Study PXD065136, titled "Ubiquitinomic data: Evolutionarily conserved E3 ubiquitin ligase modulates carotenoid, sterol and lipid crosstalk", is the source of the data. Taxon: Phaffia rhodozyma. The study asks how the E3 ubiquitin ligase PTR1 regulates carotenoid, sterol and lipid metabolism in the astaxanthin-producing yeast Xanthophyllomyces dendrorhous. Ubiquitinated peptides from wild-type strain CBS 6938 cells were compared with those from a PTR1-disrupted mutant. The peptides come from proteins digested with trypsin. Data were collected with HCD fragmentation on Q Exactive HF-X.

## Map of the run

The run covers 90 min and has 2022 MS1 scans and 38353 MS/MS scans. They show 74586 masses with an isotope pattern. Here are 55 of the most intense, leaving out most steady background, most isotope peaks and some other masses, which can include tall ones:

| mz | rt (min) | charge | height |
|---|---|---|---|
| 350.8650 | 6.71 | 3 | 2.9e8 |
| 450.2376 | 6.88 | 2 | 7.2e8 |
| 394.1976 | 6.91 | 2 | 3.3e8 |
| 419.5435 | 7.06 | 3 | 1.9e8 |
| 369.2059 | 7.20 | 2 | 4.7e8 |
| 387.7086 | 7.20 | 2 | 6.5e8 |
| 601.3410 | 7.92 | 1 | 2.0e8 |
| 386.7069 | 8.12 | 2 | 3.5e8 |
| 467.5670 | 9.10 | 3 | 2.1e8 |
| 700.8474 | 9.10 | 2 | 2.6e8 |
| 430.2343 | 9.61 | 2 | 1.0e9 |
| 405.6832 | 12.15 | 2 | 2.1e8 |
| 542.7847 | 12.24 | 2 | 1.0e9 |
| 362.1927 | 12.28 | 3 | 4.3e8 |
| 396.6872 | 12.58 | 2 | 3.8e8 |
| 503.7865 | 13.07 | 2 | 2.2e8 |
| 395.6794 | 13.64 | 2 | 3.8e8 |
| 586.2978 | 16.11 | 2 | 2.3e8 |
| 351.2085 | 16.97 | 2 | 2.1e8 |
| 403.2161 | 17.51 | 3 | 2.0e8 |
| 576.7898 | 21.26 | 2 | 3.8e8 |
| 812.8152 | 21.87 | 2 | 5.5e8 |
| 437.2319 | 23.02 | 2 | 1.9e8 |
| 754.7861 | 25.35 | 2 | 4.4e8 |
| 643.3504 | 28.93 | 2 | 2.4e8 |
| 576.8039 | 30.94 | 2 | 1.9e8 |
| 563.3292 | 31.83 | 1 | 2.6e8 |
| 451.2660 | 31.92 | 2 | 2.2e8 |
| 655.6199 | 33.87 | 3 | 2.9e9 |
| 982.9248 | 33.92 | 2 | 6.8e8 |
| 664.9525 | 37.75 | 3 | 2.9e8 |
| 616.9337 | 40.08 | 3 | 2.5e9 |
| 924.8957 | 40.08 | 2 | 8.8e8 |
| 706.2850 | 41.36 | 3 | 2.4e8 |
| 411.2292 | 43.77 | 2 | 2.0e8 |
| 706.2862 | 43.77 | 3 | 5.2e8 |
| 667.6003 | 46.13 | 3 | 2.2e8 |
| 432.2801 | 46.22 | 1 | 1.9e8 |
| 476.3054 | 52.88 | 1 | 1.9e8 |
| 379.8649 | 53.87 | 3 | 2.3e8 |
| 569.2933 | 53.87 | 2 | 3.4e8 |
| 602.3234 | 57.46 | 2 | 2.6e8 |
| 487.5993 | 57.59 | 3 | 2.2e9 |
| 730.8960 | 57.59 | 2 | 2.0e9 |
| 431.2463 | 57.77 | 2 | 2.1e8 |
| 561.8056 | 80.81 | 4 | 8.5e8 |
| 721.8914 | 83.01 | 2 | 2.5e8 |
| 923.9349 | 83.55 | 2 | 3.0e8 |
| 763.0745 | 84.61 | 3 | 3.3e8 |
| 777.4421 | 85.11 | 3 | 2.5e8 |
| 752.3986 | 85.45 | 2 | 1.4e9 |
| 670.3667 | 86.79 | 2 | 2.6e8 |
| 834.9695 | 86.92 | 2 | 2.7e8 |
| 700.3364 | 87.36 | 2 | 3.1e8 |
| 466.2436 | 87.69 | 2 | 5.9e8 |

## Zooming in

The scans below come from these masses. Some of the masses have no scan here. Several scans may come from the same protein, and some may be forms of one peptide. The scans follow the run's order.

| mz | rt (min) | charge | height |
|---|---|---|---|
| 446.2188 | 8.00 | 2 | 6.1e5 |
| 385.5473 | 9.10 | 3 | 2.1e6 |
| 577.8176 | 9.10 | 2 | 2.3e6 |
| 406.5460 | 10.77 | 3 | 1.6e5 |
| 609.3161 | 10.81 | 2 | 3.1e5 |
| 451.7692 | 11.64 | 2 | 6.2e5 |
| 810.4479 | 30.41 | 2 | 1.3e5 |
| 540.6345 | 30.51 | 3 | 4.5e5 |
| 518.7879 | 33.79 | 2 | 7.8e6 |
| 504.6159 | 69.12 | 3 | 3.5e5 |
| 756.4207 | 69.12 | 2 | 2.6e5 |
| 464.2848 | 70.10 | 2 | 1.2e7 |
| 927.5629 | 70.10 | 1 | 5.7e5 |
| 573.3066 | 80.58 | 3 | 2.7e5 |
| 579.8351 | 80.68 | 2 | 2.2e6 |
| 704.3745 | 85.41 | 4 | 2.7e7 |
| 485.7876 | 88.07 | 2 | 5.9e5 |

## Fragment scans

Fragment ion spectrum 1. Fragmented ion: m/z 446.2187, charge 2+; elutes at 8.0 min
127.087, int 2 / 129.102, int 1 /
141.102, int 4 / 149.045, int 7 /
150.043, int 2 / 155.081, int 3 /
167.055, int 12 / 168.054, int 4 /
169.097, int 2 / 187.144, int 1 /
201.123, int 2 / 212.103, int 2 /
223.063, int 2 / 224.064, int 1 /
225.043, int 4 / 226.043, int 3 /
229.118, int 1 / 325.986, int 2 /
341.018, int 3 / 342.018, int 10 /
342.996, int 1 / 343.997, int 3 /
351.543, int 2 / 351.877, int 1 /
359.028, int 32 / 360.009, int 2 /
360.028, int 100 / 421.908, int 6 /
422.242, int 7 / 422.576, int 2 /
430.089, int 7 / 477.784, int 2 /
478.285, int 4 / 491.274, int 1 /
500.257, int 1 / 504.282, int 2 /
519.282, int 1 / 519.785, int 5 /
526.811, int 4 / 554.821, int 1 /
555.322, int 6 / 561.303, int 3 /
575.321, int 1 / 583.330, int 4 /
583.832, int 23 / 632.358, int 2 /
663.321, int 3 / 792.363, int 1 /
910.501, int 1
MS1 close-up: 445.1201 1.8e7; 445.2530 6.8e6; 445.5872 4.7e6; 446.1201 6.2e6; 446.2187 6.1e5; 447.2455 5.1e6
Peptide call: VEYTHSR [90%]
Source protein: non-specific serine/threonine protein kinase (A0A0F7SIG9, Phaffia rhodozyma)
Marked peaks: 201.123 = a2 | 229.118 = b2 | 500.257 = y4 | 663.321 = y5 | 792.363 = y6

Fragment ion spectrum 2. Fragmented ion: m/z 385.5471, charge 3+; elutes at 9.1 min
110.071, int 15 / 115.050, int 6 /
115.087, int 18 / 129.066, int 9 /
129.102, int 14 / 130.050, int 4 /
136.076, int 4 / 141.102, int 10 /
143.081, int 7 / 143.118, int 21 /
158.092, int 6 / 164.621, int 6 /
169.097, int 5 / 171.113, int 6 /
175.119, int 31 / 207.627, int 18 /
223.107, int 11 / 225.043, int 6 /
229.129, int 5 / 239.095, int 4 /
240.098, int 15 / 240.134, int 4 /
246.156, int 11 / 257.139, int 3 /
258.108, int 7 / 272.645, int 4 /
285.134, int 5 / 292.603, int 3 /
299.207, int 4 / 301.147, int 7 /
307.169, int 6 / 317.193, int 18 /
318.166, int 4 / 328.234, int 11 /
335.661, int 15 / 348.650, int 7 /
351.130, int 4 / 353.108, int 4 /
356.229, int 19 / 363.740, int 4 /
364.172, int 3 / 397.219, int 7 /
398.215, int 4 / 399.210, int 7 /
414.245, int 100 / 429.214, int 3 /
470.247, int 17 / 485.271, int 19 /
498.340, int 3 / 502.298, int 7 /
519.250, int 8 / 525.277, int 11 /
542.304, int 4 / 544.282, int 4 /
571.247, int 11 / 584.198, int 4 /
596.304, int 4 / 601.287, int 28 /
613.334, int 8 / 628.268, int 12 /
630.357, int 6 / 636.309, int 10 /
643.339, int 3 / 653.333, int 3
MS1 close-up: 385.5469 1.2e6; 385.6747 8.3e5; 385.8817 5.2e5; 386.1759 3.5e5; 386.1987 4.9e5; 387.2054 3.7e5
Peptide call: K[GG]LEQQPAAR [99%]
Source protein: Vacuole protein (A0A0F7SFC4, Phaffia rhodozyma)
Marked peaks: 115.087 = int. AA-CO | 141.102 = int. PA-CO | 143.081 = int. AA | 158.092 = y1-NH3 | 169.097 = int. PA | 175.119 = y1 | 207.627 = y4²⁺ | 229.129 = y2-NH3 | 240.098 = int. EQ-H2O | 240.134 = int. PAA | 246.156 = y2 | 258.108 = int. EQ | 307.169 = b4²⁺ | 317.193 = y3 | 328.234 = a2 | 356.229 = b2 | 397.219 = y4-NH3 | 414.245 = y4 | 485.271 = b3 | 525.277 = y5-NH3 | 542.304 = y5 | 596.304 = b4-NH3 | 613.334 = b4 | 653.333 = y6-NH3

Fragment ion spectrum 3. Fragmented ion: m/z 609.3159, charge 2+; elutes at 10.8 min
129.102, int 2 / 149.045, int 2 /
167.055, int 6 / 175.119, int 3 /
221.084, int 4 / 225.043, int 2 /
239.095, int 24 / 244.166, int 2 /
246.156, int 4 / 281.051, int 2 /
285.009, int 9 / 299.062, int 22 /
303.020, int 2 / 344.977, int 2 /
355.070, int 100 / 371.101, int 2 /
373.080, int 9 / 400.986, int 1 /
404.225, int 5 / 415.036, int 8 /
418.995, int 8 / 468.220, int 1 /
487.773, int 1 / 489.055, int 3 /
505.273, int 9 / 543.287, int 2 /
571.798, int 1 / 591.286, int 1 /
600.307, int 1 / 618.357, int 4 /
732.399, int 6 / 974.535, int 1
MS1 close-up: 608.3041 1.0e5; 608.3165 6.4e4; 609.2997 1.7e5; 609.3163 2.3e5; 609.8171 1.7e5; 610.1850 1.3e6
Peptide call: ENK[GG]NLTGTAR [90%]
Source protein: non-specific serine/threonine protein kinase (A0A0F7SIG9, Phaffia rhodozyma)
Marked peaks: 175.119 = y1 | 246.156 = y2 | 404.225 = y4 | 468.220 = b3-H2O | 487.773 = y8²⁺ | 505.273 = y5 | 600.307 = precursor-H2O²⁺ | 618.357 = y6 | 732.399 = y7 | 974.535 = y8

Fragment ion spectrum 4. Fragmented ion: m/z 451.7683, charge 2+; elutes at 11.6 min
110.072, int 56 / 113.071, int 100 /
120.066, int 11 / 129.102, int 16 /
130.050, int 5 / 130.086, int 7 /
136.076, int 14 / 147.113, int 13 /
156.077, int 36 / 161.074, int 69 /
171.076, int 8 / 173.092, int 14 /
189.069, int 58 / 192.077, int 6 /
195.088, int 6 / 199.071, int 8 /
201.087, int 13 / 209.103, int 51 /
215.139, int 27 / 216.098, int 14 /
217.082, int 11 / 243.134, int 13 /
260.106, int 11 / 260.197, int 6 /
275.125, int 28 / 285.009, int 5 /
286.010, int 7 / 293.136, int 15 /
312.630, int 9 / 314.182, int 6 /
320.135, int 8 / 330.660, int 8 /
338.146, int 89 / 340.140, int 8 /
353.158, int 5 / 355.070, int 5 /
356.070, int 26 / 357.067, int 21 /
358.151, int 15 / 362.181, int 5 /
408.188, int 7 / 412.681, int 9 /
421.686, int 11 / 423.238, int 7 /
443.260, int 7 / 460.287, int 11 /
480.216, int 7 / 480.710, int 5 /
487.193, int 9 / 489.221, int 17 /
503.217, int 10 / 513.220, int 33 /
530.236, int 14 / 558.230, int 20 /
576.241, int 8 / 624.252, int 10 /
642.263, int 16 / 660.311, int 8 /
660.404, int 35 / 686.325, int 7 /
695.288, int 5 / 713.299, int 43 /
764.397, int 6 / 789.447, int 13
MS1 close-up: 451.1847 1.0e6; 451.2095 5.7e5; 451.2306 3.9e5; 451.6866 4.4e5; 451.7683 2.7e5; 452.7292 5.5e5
Peptide call: LESIK[GG]AK [65%]; alternatively other [35%]
Source protein: non-specific serine/threonine protein kinase (A0A0F7SIG9, Phaffia rhodozyma), if the peptide is right
Marked peaks: 129.102 = y1-H2O | 130.086 = y1-NH3 | 147.113 = y1 | 215.139 = a2 | 243.134 = b2 | 443.260 = precursor-NH3²⁺ | 460.287 = y3 | 660.404 = y5 | 789.447 = y6

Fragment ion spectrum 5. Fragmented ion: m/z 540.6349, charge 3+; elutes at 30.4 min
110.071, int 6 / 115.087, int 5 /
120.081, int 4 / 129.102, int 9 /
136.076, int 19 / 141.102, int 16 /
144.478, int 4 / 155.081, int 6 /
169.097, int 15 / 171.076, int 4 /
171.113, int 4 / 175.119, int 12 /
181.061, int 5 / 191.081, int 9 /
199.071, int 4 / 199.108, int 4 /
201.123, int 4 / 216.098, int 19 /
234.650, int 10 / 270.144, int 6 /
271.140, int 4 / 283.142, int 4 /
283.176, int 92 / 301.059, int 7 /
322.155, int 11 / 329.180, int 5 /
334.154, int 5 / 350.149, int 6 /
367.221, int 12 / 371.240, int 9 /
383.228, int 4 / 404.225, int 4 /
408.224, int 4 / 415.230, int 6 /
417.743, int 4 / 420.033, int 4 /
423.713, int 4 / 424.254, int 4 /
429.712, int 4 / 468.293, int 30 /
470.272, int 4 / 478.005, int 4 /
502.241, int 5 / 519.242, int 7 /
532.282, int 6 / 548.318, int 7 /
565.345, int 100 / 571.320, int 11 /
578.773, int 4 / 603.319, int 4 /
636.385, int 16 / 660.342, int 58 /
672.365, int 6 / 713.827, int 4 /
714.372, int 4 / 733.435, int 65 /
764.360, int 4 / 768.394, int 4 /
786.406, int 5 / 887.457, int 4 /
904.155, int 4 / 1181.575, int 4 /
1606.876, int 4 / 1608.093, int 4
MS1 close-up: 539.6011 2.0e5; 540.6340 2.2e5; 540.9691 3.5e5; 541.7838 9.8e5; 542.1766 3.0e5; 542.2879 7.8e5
Peptide call: SQTK[GG]AGVTPAPPPVR [99%]
Source protein: non-specific serine/threonine protein kinase (A0A0F7SIG9, Phaffia rhodozyma)
Marked peaks: 141.102 = int. PA-CO | 169.097 = int. PA | 171.113 = int. TP-CO | 175.119 = y1 | 199.071 = b2-NH3 | 199.108 = int. TP | 201.123 = int. VT | 216.098 = b2 | 234.650 = y4²⁺ | 270.144 = int. TPA | 271.140 = b4-H2O²⁺ | 283.176 = y5²⁺ | 329.180 = int. AGVT | 367.221 = y7²⁺ | 371.240 = y3 | 415.230 = int. TK[GG]A | 417.743 = y8²⁺ | 468.293 = y4 | 470.272 = int. K[GG]AGV | 548.318 = y5-NH3 | 565.345 = y5 | 636.385 = y6 | 733.435 = y7 | 768.394 = b7-H2O | 786.406 = b7 | 887.457 = b8

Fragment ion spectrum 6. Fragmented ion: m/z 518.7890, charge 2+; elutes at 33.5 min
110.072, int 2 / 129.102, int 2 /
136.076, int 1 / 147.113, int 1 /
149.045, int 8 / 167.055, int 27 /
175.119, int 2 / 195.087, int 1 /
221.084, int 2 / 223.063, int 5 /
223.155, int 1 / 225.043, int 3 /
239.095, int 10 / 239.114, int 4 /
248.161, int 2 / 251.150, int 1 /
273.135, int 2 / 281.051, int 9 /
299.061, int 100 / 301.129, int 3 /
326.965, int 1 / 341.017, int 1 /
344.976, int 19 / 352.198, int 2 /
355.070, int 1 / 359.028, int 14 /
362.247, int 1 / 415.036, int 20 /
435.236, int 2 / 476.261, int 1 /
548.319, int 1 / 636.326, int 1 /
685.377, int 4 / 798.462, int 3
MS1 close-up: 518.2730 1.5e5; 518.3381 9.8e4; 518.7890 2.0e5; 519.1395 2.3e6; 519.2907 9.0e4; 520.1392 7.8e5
Peptide call: THLHIPYR [90%]
Source protein: non-specific serine/threonine protein kinase (A0A0F7SIG9, Phaffia rhodozyma)
Marked peaks: 110.072 = imm(H) | 136.076 = imm(Y) | 175.119 = y1 | 239.114 = b2 | 352.198 = b3 | 435.236 = y3 | 548.319 = y4 | 685.377 = y5 | 798.462 = y6

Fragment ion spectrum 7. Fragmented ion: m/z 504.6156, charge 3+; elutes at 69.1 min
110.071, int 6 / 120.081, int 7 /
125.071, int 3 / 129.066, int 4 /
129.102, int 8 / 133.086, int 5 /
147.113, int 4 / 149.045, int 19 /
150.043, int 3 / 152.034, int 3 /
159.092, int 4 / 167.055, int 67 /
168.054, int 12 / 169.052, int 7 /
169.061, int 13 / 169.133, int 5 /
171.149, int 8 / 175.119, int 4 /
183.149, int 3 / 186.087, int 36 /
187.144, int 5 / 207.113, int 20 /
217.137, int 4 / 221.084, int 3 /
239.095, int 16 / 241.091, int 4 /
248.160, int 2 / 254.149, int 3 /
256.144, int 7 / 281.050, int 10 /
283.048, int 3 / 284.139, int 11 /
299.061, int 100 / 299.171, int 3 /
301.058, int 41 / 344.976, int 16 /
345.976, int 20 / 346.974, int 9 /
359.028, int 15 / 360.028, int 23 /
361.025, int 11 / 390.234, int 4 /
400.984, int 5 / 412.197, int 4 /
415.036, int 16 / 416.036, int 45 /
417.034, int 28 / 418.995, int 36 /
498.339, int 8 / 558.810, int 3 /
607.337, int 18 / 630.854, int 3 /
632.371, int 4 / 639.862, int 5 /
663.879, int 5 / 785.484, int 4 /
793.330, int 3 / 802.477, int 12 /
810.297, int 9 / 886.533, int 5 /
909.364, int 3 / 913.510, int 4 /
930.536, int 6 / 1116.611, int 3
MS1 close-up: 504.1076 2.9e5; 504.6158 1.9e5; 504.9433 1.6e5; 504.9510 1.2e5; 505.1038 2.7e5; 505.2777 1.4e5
Peptide call: GQLPWQGLK[GG]AATK [99%]
Source protein: non-specific serine/threonine protein kinase (A0A0F7SIG9, Phaffia rhodozyma)
Marked peaks: 129.102 = y1-H2O | 147.113 = y1 | 159.092 = imm(W) | 169.061 = b2-NH3 | 186.087 = b2 | 248.160 = y2 | 299.171 = b3 | 390.234 = y4 | 558.810 = y9²⁺ | 607.337 = y10²⁺ | 632.371 = y5 | 663.879 = y11²⁺ | 802.477 = y7 | 913.510 = y8-NH3 | 930.536 = y8 | 1116.611 = y9

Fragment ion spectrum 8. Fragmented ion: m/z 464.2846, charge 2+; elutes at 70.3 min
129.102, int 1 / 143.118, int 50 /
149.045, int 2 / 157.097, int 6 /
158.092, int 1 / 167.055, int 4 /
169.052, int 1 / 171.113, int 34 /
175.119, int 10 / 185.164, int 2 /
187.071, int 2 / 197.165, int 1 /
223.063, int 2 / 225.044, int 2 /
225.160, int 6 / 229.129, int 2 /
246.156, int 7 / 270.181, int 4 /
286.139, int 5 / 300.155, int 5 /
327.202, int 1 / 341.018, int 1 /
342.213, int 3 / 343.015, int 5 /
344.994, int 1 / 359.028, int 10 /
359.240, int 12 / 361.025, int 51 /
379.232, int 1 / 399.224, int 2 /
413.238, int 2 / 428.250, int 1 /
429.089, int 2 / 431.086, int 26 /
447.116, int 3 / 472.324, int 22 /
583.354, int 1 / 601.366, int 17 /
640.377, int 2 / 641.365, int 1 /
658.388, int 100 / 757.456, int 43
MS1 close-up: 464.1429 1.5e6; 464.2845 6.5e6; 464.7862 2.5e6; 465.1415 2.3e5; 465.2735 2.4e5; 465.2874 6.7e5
Peptide call: GLVGEIIAR [99%]
Source protein: Nucleoside diphosphate kinase (A0A0F7SRV1, Phaffia rhodozyma)
Marked peaks: 129.102 = int. VG-CO | 143.118 = a2 | 157.097 = int. VG | 158.092 = y1-NH3 | 171.113 = b2 | 175.119 = y1 | 187.071 = int. GE | 229.129 = y2-NH3 | 246.156 = y2 | 270.181 = b3 | 286.139 = int. VGE | 300.155 = int. GEI | 327.202 = b4 | 342.213 = y3-NH3 | 359.240 = y3 | 379.232 = y7²⁺ | 399.224 = int. LVGE | 413.238 = int. GEII | 472.324 = y4 | 583.354 = y5-H2O | 601.366 = y5 | 640.377 = y6-H2O | 641.365 = y6-NH3 | 658.388 = y6 | 757.456 = y7

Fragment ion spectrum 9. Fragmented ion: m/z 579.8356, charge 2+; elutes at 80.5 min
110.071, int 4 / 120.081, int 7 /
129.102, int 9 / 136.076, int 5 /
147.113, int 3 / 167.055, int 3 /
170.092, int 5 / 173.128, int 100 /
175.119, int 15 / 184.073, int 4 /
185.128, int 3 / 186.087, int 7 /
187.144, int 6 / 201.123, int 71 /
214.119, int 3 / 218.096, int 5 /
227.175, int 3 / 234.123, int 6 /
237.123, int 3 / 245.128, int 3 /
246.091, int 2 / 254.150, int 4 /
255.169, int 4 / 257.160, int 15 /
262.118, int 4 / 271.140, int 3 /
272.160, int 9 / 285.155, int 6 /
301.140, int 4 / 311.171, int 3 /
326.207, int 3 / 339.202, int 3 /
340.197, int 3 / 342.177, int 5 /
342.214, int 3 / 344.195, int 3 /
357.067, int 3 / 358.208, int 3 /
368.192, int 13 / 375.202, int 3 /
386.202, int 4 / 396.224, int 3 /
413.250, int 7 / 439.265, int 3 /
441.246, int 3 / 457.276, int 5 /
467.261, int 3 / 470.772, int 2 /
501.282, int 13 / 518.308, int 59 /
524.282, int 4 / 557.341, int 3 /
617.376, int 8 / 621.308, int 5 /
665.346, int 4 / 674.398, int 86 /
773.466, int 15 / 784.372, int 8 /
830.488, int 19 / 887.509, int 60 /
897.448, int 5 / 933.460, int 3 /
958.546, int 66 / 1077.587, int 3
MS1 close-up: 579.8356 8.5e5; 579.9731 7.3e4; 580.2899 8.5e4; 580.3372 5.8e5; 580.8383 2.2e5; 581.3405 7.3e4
Peptide call: SLAGGVGVPFVR [99%]
Source protein: non-specific serine/threonine protein kinase (A0A0F7SIG9, Phaffia rhodozyma)
Marked peaks: 120.081 = imm(F) | 173.128 = a2 | 175.119 = y1 | 185.128 = int. LA | 186.087 = int. AGG | 201.123 = b2 | 214.119 = int. GGV | 245.128 = int. PF | 254.150 = b3-H2O | 257.160 = y2-NH3 | 271.140 = int. GGVG | 272.160 = b3 | 285.155 = int. AGGV | 311.171 = b4-H2O | 344.195 = int. VPF | 358.208 = a5 | 368.192 = b5-H2O | 386.202 = b5 | 467.261 = b6-H2O | 501.282 = y4-NH3 | 518.308 = y4 | 524.282 = b7-H2O | 617.376 = y5 | 674.398 = y6 | 773.466 = y7 | 830.488 = y8 | 887.509 = y9 | 958.546 = y10

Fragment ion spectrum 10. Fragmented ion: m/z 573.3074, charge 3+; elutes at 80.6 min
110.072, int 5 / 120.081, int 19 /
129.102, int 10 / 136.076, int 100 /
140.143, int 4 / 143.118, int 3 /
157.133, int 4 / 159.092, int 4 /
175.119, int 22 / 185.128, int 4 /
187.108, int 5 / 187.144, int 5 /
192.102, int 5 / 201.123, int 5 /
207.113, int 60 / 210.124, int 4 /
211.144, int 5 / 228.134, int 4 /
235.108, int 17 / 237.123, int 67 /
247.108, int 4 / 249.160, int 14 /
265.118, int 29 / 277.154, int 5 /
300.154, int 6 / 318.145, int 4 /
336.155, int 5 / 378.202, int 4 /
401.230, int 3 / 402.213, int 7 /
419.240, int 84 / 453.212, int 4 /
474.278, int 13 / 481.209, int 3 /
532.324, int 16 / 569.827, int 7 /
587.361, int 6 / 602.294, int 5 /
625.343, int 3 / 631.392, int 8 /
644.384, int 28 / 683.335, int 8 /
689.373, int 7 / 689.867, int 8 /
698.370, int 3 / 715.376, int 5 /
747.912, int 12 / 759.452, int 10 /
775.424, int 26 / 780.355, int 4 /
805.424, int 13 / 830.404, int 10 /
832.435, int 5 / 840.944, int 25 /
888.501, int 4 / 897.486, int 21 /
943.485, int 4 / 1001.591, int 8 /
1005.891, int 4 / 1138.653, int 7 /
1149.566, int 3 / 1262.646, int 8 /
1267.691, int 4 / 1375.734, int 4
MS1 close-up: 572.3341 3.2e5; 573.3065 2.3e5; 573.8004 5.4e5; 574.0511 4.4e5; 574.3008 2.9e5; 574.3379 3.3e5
Peptide call: DIKPDNFLMGIGK[GG]R [99%]
Source protein: non-specific serine/threonine protein kinase (A0A0F7SIG9, Phaffia rhodozyma)
Marked peaks: 120.081 = imm(F) | 175.119 = y1 | 201.123 = a2 | 474.278 = y3 | 587.361 = y4 | 644.384 = y5 | 683.335 = b6 | 775.424 = y6 | 830.404 = b7 | 888.501 = y7 | 943.485 = b8

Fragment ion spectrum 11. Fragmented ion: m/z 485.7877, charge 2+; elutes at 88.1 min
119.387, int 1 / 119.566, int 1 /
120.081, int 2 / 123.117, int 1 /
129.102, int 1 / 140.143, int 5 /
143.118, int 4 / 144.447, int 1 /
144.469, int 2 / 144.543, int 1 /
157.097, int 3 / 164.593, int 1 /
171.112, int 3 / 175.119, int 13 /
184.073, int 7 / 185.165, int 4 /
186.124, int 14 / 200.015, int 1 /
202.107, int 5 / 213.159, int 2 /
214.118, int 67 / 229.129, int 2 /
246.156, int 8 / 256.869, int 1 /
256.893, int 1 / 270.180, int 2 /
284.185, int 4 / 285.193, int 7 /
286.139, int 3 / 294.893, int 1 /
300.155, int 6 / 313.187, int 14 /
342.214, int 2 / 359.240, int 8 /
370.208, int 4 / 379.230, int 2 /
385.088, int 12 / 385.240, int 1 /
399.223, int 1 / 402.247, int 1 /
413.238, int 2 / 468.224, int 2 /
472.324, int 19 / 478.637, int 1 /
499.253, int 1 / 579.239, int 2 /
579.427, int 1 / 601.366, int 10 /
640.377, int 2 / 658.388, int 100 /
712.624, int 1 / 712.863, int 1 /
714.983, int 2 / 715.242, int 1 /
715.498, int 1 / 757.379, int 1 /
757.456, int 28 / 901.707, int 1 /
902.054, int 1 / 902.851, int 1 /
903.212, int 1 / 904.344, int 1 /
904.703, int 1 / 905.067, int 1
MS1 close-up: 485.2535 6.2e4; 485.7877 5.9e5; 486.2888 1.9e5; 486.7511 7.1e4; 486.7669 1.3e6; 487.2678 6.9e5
Against scan 8, the neutral mass is about 43.01 Da heavier. The peaks in common include that scan's y1, y2, y3, y4, y5, y6, y7 and y7²⁺. Moved by the same mass: that scan's b2 to 214.118, b3 to 313.187, b4 to 370.208.
Peptide call: [Carbamyl]-GLVGEIIAR [85%]; alternatively other [15%]
Source protein: Nucleoside diphosphate kinase (A0A0F7SRV1, Phaffia rhodozyma)
Marked peaks: 129.102 = int. VG-CO | 157.097 = int. VG | 175.119 = y1 | 185.165 = int. LV-CO | 186.124 = a2 | 213.159 = int. LV | 214.118 = b2 | 229.129 = y2-NH3 | 246.156 = y2 | 270.180 = int. LVG | 285.193 = a3 | 286.139 = int. VGE | 300.155 = int. GEI | 313.187 = b3 | 342.214 = y3-NH3 | 359.240 = y3 | 370.208 = b4 | 379.230 = y7²⁺ | 399.223 = int. LVGE | 413.238 = int. GEII | 472.324 = y4 | 499.253 = b5 | 601.366 = y5 | 640.377 = y6-H2O | 658.388 = y6 | 757.456 = y7

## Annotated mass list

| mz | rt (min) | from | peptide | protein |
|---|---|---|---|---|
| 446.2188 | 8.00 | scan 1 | VEYTHSR | non-specific serine/threonine protein kinase (A0A0F7SIG9) |
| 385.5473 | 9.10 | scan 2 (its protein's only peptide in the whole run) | K[GG]LEQQPAAR | Vacuole protein (A0A0F7SFC4) (rests on one peptide) |
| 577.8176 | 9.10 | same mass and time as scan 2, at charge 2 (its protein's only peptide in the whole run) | K[GG]LEQQPAAR | Vacuole protein (A0A0F7SFC4) (rests on one peptide) |
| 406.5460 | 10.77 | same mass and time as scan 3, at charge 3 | ENK[GG]NLTGTAR | non-specific serine/threonine protein kinase (A0A0F7SIG9) |
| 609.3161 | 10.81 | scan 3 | ENK[GG]NLTGTAR | non-specific serine/threonine protein kinase (A0A0F7SIG9) |
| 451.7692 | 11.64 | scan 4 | LESIK[GG]AK (uncertain) | non-specific serine/threonine protein kinase (A0A0F7SIG9), if the peptide is right |
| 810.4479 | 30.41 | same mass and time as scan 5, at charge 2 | SQTK[GG]AGVTPAPPPVR | non-specific serine/threonine protein kinase (A0A0F7SIG9) |
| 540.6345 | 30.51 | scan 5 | SQTK[GG]AGVTPAPPPVR | non-specific serine/threonine protein kinase (A0A0F7SIG9) |
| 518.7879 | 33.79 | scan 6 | THLHIPYR | non-specific serine/threonine protein kinase (A0A0F7SIG9) |
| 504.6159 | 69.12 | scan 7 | GQLPWQGLK[GG]AATK | non-specific serine/threonine protein kinase (A0A0F7SIG9) |
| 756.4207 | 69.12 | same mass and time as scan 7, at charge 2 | GQLPWQGLK[GG]AATK | non-specific serine/threonine protein kinase (A0A0F7SIG9) |
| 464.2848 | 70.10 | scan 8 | GLVGEIIAR | Nucleoside diphosphate kinase (A0A0F7SRV1) |
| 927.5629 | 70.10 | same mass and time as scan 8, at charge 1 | GLVGEIIAR | Nucleoside diphosphate kinase (A0A0F7SRV1) |
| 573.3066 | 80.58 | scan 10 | DIKPDNFLMGIGK[GG]R | non-specific serine/threonine protein kinase (A0A0F7SIG9) |
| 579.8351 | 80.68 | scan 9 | SLAGGVGVPFVR | non-specific serine/threonine protein kinase (A0A0F7SIG9) |
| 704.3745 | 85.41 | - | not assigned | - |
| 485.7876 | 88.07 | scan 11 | [Carbamyl]-GLVGEIIAR | Nucleoside diphosphate kinase (A0A0F7SRV1) |

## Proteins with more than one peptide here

- Scans 1, 3, 5, 6, 7, 9 and 10: 7 peptides of non-specific serine/threonine protein kinase (A0A0F7SIG9, Phaffia rhodozyma). These scans cover residues 100-111, 158-164, 170-183, 203-220, 251-263 and 380-394 of its 408 residues. Scan 4 may belong here too.